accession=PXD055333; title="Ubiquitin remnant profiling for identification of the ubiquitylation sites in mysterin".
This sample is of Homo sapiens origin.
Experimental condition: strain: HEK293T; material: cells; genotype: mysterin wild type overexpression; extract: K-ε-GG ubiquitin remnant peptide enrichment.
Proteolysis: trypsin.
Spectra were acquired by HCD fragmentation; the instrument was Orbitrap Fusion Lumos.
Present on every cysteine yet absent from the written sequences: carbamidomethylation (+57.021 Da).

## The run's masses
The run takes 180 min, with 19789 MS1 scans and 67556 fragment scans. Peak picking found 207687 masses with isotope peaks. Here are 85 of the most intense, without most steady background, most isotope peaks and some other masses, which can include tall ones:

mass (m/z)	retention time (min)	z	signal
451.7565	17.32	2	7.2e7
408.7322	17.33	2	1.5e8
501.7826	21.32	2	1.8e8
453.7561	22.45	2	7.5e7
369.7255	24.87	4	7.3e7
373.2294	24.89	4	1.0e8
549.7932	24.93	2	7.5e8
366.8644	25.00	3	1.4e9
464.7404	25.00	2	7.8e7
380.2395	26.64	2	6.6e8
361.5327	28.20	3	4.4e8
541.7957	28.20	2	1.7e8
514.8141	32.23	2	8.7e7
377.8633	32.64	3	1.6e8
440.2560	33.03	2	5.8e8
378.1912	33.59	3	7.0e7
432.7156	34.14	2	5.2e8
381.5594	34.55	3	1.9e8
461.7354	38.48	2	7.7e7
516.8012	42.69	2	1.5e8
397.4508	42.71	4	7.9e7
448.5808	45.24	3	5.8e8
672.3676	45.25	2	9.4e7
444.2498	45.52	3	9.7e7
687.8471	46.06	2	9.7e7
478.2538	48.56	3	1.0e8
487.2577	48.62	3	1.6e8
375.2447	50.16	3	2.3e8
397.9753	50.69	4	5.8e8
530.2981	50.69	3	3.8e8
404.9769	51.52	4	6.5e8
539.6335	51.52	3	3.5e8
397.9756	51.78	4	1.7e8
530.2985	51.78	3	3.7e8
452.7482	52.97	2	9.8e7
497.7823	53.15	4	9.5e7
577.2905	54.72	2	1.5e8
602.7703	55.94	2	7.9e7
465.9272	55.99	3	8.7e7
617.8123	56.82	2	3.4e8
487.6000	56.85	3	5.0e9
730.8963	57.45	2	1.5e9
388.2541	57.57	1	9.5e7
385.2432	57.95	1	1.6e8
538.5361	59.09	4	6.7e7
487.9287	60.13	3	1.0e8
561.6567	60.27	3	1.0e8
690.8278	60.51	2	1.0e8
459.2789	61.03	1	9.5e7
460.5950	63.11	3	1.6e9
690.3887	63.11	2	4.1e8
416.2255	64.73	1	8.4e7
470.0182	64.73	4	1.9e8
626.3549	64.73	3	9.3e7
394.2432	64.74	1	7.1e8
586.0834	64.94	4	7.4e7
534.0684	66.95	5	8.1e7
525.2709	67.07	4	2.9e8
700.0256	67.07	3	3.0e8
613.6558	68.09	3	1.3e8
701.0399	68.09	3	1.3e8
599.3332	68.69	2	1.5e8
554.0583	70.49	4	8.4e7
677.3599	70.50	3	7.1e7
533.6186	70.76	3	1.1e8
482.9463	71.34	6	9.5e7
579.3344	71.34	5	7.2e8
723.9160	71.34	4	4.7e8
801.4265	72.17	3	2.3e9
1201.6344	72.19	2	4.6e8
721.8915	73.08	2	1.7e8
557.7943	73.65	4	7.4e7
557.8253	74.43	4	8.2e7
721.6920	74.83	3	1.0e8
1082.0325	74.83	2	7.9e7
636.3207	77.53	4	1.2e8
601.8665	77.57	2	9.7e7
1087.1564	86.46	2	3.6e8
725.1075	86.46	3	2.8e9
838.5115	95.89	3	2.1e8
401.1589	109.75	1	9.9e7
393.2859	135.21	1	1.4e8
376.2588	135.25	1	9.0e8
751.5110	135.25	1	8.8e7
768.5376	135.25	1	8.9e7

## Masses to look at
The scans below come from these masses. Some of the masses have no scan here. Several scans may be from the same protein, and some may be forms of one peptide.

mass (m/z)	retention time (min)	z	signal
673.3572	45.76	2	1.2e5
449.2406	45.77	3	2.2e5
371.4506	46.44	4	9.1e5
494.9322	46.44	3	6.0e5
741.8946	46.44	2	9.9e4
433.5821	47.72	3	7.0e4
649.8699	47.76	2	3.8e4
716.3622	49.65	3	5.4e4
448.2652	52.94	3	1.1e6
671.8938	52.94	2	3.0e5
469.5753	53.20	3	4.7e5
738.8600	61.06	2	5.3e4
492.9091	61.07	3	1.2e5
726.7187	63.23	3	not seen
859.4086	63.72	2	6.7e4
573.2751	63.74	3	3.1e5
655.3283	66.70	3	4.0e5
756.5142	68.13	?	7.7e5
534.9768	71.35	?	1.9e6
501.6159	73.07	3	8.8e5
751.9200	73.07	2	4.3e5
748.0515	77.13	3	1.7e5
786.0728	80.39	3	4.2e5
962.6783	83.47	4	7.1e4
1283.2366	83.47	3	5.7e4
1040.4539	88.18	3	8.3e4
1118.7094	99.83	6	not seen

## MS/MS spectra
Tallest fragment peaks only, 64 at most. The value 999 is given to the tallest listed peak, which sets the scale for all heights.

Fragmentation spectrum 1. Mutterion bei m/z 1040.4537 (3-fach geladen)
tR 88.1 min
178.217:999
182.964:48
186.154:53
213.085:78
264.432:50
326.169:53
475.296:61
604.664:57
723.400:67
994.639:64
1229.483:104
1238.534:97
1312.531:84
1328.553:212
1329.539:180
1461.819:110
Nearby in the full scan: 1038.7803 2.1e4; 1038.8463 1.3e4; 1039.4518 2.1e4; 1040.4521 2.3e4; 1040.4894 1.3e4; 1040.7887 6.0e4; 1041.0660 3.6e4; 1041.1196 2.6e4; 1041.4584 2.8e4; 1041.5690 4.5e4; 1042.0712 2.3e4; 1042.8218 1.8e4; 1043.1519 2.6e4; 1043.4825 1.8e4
Suggested sequence: APLATGEDDDDEVPDLVENFDEASKNEAN - 60%
Source protein: Transcription factor BTF3 (BTF3, P20290), if the peptide is right
Assignments:
178.217:999 ?
182.964:48 ?
186.154:53 ?
213.085:78 ?
264.432:50 ?
326.169:53 ?
475.296:61 ?
604.664:57 ?
723.400:67 ?
994.639:64 ?
1229.483:104 b12
1238.534:97 y11
1312.531:84 ?
1328.553:212 b13
1329.539:180 ?
1461.819:110 ?

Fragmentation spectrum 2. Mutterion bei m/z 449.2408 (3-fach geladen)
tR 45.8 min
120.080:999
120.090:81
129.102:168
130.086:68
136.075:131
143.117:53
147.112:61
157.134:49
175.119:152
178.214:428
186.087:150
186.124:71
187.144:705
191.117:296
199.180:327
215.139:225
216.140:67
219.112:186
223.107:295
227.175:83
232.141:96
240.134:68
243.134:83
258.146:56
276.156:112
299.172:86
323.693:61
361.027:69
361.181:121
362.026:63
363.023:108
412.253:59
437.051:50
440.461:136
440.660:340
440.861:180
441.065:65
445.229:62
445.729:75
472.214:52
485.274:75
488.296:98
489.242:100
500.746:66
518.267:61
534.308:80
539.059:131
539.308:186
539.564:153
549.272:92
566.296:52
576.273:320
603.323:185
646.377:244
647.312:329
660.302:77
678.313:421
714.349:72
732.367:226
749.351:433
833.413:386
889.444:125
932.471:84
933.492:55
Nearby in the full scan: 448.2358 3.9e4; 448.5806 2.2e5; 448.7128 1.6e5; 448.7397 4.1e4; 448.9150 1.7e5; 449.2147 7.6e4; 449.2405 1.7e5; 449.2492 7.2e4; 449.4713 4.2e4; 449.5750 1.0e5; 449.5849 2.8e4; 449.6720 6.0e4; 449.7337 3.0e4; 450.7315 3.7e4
Suggested sequence: TLLEK[GG]ASQEGR - 99%
Source protein: Chromodomain-helicase-DNA-binding protein 1-like (CHD1L, Q86WJ1)
Assignments:
120.080:999 ?
120.090:81 ?
129.102:168 ?
130.086:68 ?
136.075:131 ?
143.117:53 ?
147.112:61 ?
157.134:49 ?
175.119:152 y1
178.214:428 ?
186.087:150 ?
186.124:71 ?
187.144:705 a2
191.117:296 ?
199.180:327 ?
215.139:225 b2
216.140:67 b2 isotope
219.112:186 ?
223.107:295 ?
227.175:83 ?
232.141:96 y2
240.134:68 ?
243.134:83 ?
258.146:56 ?
276.156:112 ?
299.172:86 ?
323.693:61 ?
361.027:69 ?
361.181:121 y3
362.026:63 ?
363.023:108 ?
412.253:59 ?
437.051:50 ?
440.461:136 ?
440.660:340 ?
440.861:180 ?
441.065:65 ?
445.229:62 y7^2
445.729:75 ?
472.214:52 y4-NH3
485.274:75 int LEK[GG]
488.296:98 ?
489.242:100 y4
500.746:66 y8-H2O^2
518.267:61 ?
534.308:80 ?
539.059:131 ?
539.308:186 ?
539.564:153 ?
549.272:92 b9-NH3^2
566.296:52 y9^2
576.273:320 y5
603.323:185 ?
646.377:244 ?
647.312:329 y6
660.302:77 ?
678.313:421 ?
714.349:72 ?
732.367:226 ?
749.351:433 ?
833.413:386 ?
889.444:125 y7
932.471:84 ?
933.492:55 ?

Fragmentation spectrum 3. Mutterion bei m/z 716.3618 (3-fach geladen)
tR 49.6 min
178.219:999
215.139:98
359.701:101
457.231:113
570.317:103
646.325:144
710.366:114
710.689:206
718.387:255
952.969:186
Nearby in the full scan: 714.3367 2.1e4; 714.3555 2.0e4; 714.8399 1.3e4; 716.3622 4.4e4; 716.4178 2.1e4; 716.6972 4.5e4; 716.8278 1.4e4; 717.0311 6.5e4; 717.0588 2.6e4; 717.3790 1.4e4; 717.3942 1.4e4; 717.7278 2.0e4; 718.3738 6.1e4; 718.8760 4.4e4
Suggested sequence: EIENQK[GG]TDAASKPFAEVR - 40%; alternatively EIENQKTDAASK[GG]PFAEVR - 20%
Source protein: Peptidyl-prolyl cis-trans isomerase G (PPIG, Q13427), if the peptide is right
Assignments for the leading candidate:
178.219:999 ?
215.139:98 a2
359.701:101 y6^2
457.231:113 ?
570.317:103 ?
646.325:144 y12^2
710.366:114 precursor-H2O^3
710.689:206 precursor-NH3^3
718.387:255 y6
952.969:186 y16^2

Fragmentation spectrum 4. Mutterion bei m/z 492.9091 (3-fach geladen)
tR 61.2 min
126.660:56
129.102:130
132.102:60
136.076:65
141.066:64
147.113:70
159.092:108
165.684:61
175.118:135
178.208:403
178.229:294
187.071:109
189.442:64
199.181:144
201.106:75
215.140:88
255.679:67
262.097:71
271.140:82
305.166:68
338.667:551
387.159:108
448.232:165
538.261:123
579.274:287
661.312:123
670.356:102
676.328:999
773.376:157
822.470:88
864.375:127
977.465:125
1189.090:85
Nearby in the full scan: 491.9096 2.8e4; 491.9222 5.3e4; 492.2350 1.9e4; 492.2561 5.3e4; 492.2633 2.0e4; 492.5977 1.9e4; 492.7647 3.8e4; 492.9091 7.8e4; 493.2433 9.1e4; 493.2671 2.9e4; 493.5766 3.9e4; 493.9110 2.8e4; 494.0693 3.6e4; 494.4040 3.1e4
Suggested sequence: ADAK[GG]LGMPMCLR - 99%
Source protein: Guanine nucleotide-binding protein subunit beta-like protein 1 (GNB1L, Q9BYB4)
Assignments:
126.660:56 ?
129.102:130 ?
132.102:60 ?
136.076:65 ?
141.066:64 ?
147.113:70 ?
159.092:108 ?
165.684:61 ?
175.118:135 y1
178.208:403 ?
178.229:294 ?
187.071:109 b2
189.442:64 ?
199.181:144 ?
201.106:75 ?
215.140:88 ?
255.679:67 ?
262.097:71 ?
271.140:82 ?
305.166:68 ?
338.667:551 y5^2
387.159:108 ?
448.232:165 y3
538.261:123 ?
579.274:287 y4
661.312:123 ?
670.356:102 b6
676.328:999 y5
773.376:157 ?
822.470:88 ?
864.375:127 y7
977.465:125 y8
1189.090:85 ?

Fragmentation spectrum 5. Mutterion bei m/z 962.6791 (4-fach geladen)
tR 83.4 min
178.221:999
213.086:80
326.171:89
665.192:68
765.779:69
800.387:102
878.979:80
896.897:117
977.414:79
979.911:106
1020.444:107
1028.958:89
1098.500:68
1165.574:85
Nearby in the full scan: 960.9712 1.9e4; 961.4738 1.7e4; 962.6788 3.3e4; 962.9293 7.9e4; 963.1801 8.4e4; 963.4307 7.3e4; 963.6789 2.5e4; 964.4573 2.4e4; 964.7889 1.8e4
Suggested sequence: QSVDGK[GG]APLATGEDDDDEVPDLVENFDEASKNEAN - 55%
Source protein: Transcription factor BTF3 (BTF3, P20290), if the peptide is right
Assignments:
178.221:999 ?
213.086:80 ?
326.171:89 int EVP
665.192:68 ?
765.779:69 ?
800.387:102 b7
878.979:80 ?
896.897:117 ?
977.414:79 y9
979.911:106 ?
1020.444:107 b19-NH3^2
1028.958:89 b19^2
1098.500:68 ?
1165.574:85 b11-NH3

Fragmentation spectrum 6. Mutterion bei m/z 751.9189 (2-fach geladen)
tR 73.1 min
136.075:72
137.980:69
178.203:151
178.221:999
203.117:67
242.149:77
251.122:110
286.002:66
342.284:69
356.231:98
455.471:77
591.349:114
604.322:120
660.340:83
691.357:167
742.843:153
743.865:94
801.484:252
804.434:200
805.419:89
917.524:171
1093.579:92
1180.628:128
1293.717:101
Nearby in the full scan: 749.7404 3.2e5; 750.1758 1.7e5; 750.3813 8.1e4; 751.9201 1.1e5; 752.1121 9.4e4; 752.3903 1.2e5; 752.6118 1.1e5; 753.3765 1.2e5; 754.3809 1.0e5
Suggested sequence: ETLK[GG]LISGWVSR - 90%
Source protein: Exportin-1 (XPO1, O14980)
Assignments:
136.075:72 ?
137.980:69 ?
178.203:151 ?
178.221:999 ?
203.117:67 ?
242.149:77 ?
251.122:110 ?
286.002:66 ?
342.284:69 ?
356.231:98 ?
455.471:77 ?
591.349:114 ?
604.322:120 y5
660.340:83 ?
691.357:167 y6
742.843:153 ?
743.865:94 ?
801.484:252 ?
804.434:200 y7
805.419:89 ?
917.524:171 y8
1093.579:92 ?
1180.628:128 ?
1293.717:101 ?

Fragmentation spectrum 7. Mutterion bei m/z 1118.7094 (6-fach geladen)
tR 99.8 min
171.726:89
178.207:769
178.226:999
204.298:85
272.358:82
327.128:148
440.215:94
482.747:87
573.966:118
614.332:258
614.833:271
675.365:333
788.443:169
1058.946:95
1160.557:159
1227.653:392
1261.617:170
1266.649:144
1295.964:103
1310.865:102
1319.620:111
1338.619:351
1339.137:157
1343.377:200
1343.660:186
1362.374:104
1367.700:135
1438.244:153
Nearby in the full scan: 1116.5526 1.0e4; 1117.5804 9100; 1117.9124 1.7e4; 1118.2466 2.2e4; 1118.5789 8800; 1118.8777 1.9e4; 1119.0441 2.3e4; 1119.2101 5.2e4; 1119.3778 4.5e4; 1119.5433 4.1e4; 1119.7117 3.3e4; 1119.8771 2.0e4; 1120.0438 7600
Suggested sequence: no confident match

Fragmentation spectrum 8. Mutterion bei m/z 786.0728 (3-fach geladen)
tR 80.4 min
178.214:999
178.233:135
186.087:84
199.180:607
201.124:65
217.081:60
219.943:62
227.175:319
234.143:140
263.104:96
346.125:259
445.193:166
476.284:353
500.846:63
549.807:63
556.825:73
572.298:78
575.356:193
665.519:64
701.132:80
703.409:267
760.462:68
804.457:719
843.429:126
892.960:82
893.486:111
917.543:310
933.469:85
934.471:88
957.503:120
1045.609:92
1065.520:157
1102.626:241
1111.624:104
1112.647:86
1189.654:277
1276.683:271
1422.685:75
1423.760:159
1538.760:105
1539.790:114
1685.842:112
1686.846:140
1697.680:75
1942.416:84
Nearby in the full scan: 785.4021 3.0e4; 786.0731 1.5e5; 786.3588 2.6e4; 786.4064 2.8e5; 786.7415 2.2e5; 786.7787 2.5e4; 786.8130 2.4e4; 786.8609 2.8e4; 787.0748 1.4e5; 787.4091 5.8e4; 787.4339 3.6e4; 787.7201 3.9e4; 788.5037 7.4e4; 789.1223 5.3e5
Suggested sequence: LLSEEVFDFSSGQITQVK[GG]SK - 99%
Source protein: Exportin-1 (XPO1, O14980)
Assignments:
178.214:999 ?
178.233:135 ?
186.087:84 int GQ
199.180:607 a2
201.124:65 int LS
217.081:60 int SE
219.943:62 ?
227.175:319 b2
234.143:140 y2
263.104:96 int FD
346.125:259 int SEE
445.193:166 int SEEV
476.284:353 y3
500.846:63 ?
549.807:63 ?
556.825:73 ?
572.298:78 b5
575.356:193 y4
665.519:64 ?
701.132:80 ?
703.409:267 y5
760.462:68 ?
804.457:719 y6
843.429:126 y14^2
892.960:82 y15^2
893.486:111 ?
917.543:310 y7
933.469:85 b8
934.471:88 b8 isotope
957.503:120 ?
1045.609:92 y8
1065.520:157 y18^2
1102.626:241 y9
1111.624:104 ?
1112.647:86 ?
1189.654:277 y10
1276.683:271 y11
1422.685:75 ?
1423.760:159 y12
1538.760:105 y13
1539.790:114 ?
1685.842:112 y14
1686.846:140 y14 isotope
1697.680:75 ?
1942.416:84 ?

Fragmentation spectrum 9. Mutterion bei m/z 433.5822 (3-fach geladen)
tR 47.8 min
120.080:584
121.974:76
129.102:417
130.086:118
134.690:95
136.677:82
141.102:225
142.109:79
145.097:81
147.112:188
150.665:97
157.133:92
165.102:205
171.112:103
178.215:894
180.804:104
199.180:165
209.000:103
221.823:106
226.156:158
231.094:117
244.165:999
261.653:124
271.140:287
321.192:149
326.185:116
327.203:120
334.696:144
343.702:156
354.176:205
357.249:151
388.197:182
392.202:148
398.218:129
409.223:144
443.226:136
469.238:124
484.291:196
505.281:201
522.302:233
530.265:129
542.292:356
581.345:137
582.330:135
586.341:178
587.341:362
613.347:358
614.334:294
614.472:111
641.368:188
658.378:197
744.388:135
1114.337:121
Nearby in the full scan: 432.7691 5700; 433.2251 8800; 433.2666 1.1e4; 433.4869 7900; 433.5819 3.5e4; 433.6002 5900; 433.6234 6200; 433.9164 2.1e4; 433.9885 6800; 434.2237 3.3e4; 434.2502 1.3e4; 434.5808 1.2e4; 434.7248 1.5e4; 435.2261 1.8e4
Suggested sequence: VK[GG]AEVATELPK - 99%
Source protein: Chromodomain-helicase-DNA-binding protein 1-like (CHD1L, Q86WJ1)
Assignments:
120.080:584 ?
121.974:76 ?
129.102:417 y1-H2O
130.086:118 y1-NH3
134.690:95 ?
136.677:82 ?
141.102:225 ?
142.109:79 ?
145.097:81 ?
147.112:188 y1
150.665:97 ?
157.133:92 ?
165.102:205 ?
171.112:103 ?
178.215:894 ?
180.804:104 ?
199.180:165 ?
209.000:103 ?
221.823:106 ?
226.156:158 y2-H2O
231.094:117 ?
244.165:999 y2
261.653:124 ?
271.140:287 ?
321.192:149 ?
326.185:116 ?
327.203:120 ?
334.696:144 ?
343.702:156 ?
354.176:205 ?
357.249:151 y3
388.197:182 ?
392.202:148 ?
398.218:129 b7-H2O^2
409.223:144 ?
443.226:136 int K[GG]AE
469.238:124 ?
484.291:196 ?
505.281:201 ?
522.302:233 ?
530.265:129 ?
542.292:356 b4
581.345:137 ?
582.330:135 ?
586.341:178 ?
587.341:362 y5
613.347:358 ?
614.334:294 ?
614.472:111 ?
641.368:188 ?
658.378:197 y6
744.388:135 ?
1114.337:121 ?

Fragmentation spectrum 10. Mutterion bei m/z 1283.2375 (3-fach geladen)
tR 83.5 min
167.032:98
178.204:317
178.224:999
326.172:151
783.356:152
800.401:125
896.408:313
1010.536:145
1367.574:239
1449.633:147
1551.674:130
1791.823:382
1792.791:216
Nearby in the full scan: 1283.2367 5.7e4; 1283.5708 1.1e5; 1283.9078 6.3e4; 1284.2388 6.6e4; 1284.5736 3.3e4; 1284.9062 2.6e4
Suggested sequence: QSVDGK[GG]APLATGEDDDDEVPDLVENFDEASKNEAN - 60%
Source protein: Transcription factor BTF3 (BTF3, P20290), if the peptide is right
Assignments:
167.032:98 ?
178.204:317 ?
178.224:999 ?
326.172:151 int EVP
783.356:152 b7-NH3
800.401:125 b7
896.408:313 y16^2
1010.536:145 b9
1367.574:239 y12
1449.633:147 y13-NH3
1551.674:130 y29-NH3^2
1791.823:382 y16
1792.791:216 ?

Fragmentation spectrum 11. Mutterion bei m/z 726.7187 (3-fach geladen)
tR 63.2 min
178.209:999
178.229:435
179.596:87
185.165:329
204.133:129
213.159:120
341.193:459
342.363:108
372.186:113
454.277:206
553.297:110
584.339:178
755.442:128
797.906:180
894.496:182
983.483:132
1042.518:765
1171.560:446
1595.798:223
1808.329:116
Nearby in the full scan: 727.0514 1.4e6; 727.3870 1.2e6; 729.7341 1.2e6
Suggested sequence: VLK[GG]EPVNLEGDDTSLIHGK - 99%
Source protein: Sodium-dependent neutral amino acid transporter B(0)AT2 (SLC6A15, Q9H2J7)
Assignments:
178.209:999 ?
178.229:435 ?
179.596:87 ?
185.165:329 a2
204.133:129 y2
213.159:120 b2
341.193:459 y3
342.363:108 ?
372.186:113 int K[GG]E
454.277:206 y4
553.297:110 int PVNLE
584.339:178 b4
755.442:128 y7
797.906:180 y15^2
894.496:182 b7
983.483:132 y17^2
1042.518:765 y10
1171.560:446 y11
1595.798:223 ?
1808.329:116 ?

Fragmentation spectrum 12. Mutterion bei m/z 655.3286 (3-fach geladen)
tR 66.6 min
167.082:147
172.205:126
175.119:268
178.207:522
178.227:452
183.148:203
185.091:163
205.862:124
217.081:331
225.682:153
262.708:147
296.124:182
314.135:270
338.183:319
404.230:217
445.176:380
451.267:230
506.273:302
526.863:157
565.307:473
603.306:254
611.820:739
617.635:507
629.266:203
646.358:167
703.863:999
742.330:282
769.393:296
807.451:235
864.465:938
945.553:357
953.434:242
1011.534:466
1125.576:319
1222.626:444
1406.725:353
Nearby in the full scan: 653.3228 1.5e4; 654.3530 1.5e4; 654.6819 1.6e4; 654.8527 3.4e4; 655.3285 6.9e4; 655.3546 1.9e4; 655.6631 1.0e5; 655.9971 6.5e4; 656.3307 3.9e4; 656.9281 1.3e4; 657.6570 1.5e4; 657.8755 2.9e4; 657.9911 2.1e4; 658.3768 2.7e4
Suggested sequence: IPSEMPSPNFGK[GG]NIYR - 99%
Source protein: Sodium-dependent neutral amino acid transporter B(0)AT2 (SLC6A15, Q9H2J7)
Assignments:
167.082:147 int PS-H2O
172.205:126 ?
175.119:268 y1
178.207:522 ?
178.227:452 ?
183.148:203 a2
185.091:163 int PS
205.862:124 ?
217.081:331 int SE
225.682:153 ?
262.708:147 ?
296.124:182 int PSE-H2O
314.135:270 int PSE
338.183:319 y2
404.230:217 y5^2
445.176:380 int PSEM
451.267:230 y3
506.273:302 y7^2
526.863:157 ?
565.307:473 y4
603.306:254 y9-NH3^2
611.820:739 y9^2
617.635:507 y15^3
629.266:203 ?
646.358:167 ?
703.863:999 y11^2
742.330:282 b7
769.393:296 y12^2
807.451:235 y5
864.465:938 y6
945.553:357 ?
953.434:242 b9
1011.534:466 y7
1125.576:319 y8
1222.626:444 y9
1406.725:353 y11

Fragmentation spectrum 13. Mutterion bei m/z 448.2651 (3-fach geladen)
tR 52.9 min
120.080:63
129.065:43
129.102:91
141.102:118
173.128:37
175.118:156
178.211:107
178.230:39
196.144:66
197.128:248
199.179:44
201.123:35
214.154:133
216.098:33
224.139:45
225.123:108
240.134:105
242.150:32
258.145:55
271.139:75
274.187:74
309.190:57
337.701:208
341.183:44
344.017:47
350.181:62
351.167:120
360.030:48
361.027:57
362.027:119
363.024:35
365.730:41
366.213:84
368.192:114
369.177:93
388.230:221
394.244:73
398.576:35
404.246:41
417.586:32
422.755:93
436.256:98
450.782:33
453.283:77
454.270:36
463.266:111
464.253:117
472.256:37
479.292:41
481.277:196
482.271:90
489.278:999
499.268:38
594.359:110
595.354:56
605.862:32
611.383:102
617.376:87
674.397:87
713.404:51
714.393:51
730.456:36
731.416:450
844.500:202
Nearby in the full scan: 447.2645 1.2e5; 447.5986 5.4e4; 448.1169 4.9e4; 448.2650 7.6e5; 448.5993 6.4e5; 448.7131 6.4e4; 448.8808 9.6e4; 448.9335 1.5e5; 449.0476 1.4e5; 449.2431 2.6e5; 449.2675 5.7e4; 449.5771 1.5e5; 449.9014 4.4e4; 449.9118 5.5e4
Suggested sequence: QLGSILK[GG]TNVR - 99%
Source protein: Exportin-1 (XPO1, O14980)
Assignments:
120.080:63 ?
129.065:43 ?
129.102:91 ?
141.102:118 ?
173.128:37 int SI-CO
175.118:156 y1
178.211:107 ?
178.230:39 ?
196.144:66 ?
197.128:248 ?
199.179:44 ?
201.123:35 int SI
214.154:133 a2
216.098:33 int TN
224.139:45 b2-H2O
225.123:108 b2-NH3
240.134:105 int LGS-H2O
242.150:32 b2
258.145:55 int LGS
271.139:75 ?
274.187:74 y2
309.190:57 ?
337.701:208 ?
341.183:44 ?
344.017:47 ?
350.181:62 ?
351.167:120 ?
360.030:48 ?
361.027:57 ?
362.027:119 ?
363.024:35 ?
365.730:41 ?
366.213:84 y5^2
368.192:114 b4-H2O
369.177:93 b4-NH3
388.230:221 y3
394.244:73 ?
398.576:35 ?
404.246:41 ?
417.586:32 ?
422.755:93 y6^2
436.256:98 ?
450.782:33 ?
453.283:77 ?
454.270:36 ?
463.266:111 ?
464.253:117 ?
472.256:37 y4-NH3
479.292:41 y7^2
481.277:196 b5-H2O
482.271:90 ?
489.278:999 y4
499.268:38 ?
594.359:110 b6-H2O
595.354:56 ?
605.862:32 ?
611.383:102 ?
617.376:87 ?
674.397:87 ?
713.404:51 y5-H2O
714.393:51 y5-NH3
730.456:36 ?
731.416:450 y5
844.500:202 y6

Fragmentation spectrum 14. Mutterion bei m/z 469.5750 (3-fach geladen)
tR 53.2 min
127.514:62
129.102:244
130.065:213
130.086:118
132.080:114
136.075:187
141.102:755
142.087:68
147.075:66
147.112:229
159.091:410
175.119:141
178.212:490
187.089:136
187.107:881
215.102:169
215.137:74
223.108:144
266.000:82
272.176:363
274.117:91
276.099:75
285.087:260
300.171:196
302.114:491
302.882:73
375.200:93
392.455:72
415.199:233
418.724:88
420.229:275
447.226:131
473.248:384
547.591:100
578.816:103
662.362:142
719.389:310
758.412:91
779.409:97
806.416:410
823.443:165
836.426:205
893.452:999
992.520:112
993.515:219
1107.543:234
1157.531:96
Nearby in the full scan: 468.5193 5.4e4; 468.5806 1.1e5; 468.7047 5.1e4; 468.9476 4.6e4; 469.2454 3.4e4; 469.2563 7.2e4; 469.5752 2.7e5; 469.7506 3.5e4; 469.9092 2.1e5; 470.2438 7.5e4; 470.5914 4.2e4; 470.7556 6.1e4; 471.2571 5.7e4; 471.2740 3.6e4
Suggested sequence: IWDVSSGK[GG]CLK - 99%
Source protein: WD repeat-containing protein 5 (WDR5, P61964)
Assignments:
127.514:62 ?
129.102:244 y1-H2O
130.065:213 ?
130.086:118 y1-NH3
132.080:114 ?
136.075:187 ?
141.102:755 ?
142.087:68 ?
147.075:66 ?
147.112:229 y1
159.091:410 imm(W)
175.119:141 ?
178.212:490 ?
187.089:136 ?
187.107:881 ?
215.102:169 ?
215.137:74 ?
223.108:144 ?
266.000:82 ?
272.176:363 a2
274.117:91 ?
276.099:75 ?
285.087:260 ?
300.171:196 b2
302.114:491 ?
302.882:73 ?
375.200:93 ?
392.455:72 ?
415.199:233 b3
418.724:88 ?
420.229:275 y3
447.226:131 y7^2
473.248:384 ?
547.591:100 ?
578.816:103 ?
662.362:142 y4
719.389:310 y5
758.412:91 ?
779.409:97 ?
806.416:410 y6
823.443:165 ?
836.426:205 ?
893.452:999 y7
992.520:112 y8
993.515:219 ?
1107.543:234 y9
1157.531:96 ?

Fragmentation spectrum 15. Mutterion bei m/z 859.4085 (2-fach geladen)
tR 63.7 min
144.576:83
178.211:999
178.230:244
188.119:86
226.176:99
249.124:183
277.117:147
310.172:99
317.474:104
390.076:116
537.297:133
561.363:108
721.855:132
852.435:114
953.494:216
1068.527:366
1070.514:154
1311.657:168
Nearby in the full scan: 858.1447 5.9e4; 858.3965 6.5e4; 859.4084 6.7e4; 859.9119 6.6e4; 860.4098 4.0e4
Suggested sequence: EFMK[GG]DTDSINLYK - 99%
Source protein: Exportin-1 (XPO1, O14980)
Assignments:
144.576:83 ?
178.211:999 ?
178.230:244 ?
188.119:86 ?
226.176:99 ?
249.124:183 a2
277.117:147 b2
310.172:99 y2
317.474:104 ?
390.076:116 ?
537.297:133 y4
561.363:108 ?
721.855:132 ?
852.435:114 y7
953.494:216 y8
1068.527:366 y9
1070.514:154 ?
1311.657:168 ?

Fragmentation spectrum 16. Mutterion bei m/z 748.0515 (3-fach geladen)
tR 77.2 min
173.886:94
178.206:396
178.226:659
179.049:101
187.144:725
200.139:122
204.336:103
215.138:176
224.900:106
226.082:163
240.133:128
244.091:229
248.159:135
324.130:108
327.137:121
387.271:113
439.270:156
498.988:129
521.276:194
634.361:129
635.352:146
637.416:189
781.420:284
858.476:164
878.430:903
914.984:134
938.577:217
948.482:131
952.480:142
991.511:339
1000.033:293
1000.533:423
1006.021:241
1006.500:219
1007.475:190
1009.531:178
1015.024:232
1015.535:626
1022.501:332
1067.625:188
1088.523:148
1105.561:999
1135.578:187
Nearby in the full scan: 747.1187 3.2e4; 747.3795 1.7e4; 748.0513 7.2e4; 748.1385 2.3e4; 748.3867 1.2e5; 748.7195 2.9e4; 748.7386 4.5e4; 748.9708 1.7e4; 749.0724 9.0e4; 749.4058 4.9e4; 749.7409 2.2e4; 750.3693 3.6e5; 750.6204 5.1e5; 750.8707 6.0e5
Suggested sequence: ENPK[GG]VVNEINIEDLCLTK - 90%
Source protein: CDGSH iron-sulfur domain-containing protein 2 (CISD2, Q8N5K1)
Assignments:
173.886:94 ?
178.206:396 ?
178.226:659 ?
179.049:101 ?
187.144:725 ?
200.139:122 ?
204.336:103 ?
215.138:176 ?
224.900:106 ?
226.082:163 b2-H2O
240.133:128 ?
244.091:229 b2
248.159:135 y2
324.130:108 ?
327.137:121 ?
387.271:113 ?
439.270:156 int PK[GG]V
498.988:129 ?
521.276:194 y4
634.361:129 y5
635.352:146 ?
637.416:189 ?
781.420:284 b6
858.476:164 ?
878.430:903 y7
914.984:134 ?
938.577:217 ?
948.482:131 ?
952.480:142 ?
991.511:339 y8
1000.033:293 y16^2
1000.533:423 y16^2 isotope
1006.021:241 ?
1006.500:219 b8-H2O
1007.475:190 b8-NH3
1009.531:178 ?
1015.024:232 ?
1015.535:626 ?
1022.501:332 ?
1067.625:188 ?
1088.523:148 y9-NH3
1105.561:999 y9
1135.578:187 ?

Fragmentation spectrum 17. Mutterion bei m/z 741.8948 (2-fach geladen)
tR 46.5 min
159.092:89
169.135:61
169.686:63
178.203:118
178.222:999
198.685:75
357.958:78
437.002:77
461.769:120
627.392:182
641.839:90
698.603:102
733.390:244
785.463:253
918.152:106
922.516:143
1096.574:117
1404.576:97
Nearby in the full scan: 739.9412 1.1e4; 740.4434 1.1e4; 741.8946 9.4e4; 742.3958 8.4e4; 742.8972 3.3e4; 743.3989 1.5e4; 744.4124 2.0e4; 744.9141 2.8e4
Suggested sequence: LSWSSHGTPLK[GG]R - 90%
Source protein: Ubiquitin carboxyl-terminal hydrolase 30 (USP30, Q70CQ3)
Assignments:
159.092:89 imm(W)
169.135:61 ?
169.686:63 ?
178.203:118 ?
178.222:999 ?
198.685:75 ?
357.958:78 ?
437.002:77 ?
461.769:120 y7^2
627.392:182 y4
641.839:90 y10^2
698.603:102 ?
733.390:244 precursor-NH3^2
785.463:253 y6
918.152:106 ?
922.516:143 y7
1096.574:117 y9
1404.576:97 ?

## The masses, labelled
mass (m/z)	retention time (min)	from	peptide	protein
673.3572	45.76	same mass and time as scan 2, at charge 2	TLLEK[GG]ASQEGR	CHD1L
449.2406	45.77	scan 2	TLLEK[GG]ASQEGR	CHD1L
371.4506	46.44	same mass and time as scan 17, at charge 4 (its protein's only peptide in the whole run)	LSWSSHGTPLK[GG]R	USP30 (rests on one peptide)
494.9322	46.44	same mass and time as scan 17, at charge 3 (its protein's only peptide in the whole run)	LSWSSHGTPLK[GG]R	USP30 (rests on one peptide)
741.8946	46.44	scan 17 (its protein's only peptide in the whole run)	LSWSSHGTPLK[GG]R	USP30 (rests on one peptide)
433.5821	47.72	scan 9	VK[GG]AEVATELPK	CHD1L
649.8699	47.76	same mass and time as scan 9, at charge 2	VK[GG]AEVATELPK	CHD1L
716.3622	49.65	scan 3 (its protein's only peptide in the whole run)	EIENQK[GG]TDAASKPFAEVR (only a guess)	PPIG, if the peptide is right (rests on one peptide)
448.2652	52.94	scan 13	QLGSILK[GG]TNVR	XPO1
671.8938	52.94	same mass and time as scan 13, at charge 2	QLGSILK[GG]TNVR	XPO1
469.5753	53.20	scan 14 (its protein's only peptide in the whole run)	IWDVSSGK[GG]CLK	WDR5 (rests on one peptide)
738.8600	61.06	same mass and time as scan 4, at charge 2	ADAK[GG]LGMPMCLR	GNB1L
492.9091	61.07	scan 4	ADAK[GG]LGMPMCLR	GNB1L
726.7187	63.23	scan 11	VLK[GG]EPVNLEGDDTSLIHGK	SLC6A15
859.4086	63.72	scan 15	EFMK[GG]DTDSINLYK	XPO1
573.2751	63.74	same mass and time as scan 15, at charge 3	EFMK[GG]DTDSINLYK	XPO1
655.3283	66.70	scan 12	IPSEMPSPNFGK[GG]NIYR	SLC6A15
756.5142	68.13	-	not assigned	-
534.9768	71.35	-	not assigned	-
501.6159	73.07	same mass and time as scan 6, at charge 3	ETLK[GG]LISGWVSR	XPO1
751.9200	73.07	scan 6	ETLK[GG]LISGWVSR	XPO1
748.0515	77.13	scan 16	ENPK[GG]VVNEINIEDLCLTK	CISD2
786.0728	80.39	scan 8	LLSEEVFDFSSGQITQVK[GG]SK	XPO1
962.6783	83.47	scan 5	QSVDGK[GG]APLATGEDDDDEVPDLVENFDEASKNEAN (uncertain)	BTF3, if the peptide is right
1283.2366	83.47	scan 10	QSVDGK[GG]APLATGEDDDDEVPDLVENFDEASKNEAN (uncertain)	BTF3, if the peptide is right
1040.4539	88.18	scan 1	APLATGEDDDDEVPDLVENFDEASKNEAN (uncertain)	BTF3, if the peptide is right
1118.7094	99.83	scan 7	not assigned	-

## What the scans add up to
- Scans 2 and 9: 2 peptides of Chromodomain-helicase-DNA-binding protein 1-like (CHD1L, Q86WJ1). These scans cover residues 262-272 and 601-611 of its 897 residues.
- Scans 6, 8, 13 and 15: 4 peptides of Exportin-1 (XPO1, O14980). These scans cover residues 173-192, 443-455, 687-697 and 754-765 of its 1071 residues.
- Scans 11 and 12: 2 peptides of Sodium-dependent neutral amino acid transporter B(0)AT2 (SLC6A15, Q9H2J7). These scans cover residues 662-696 of its 730 residues.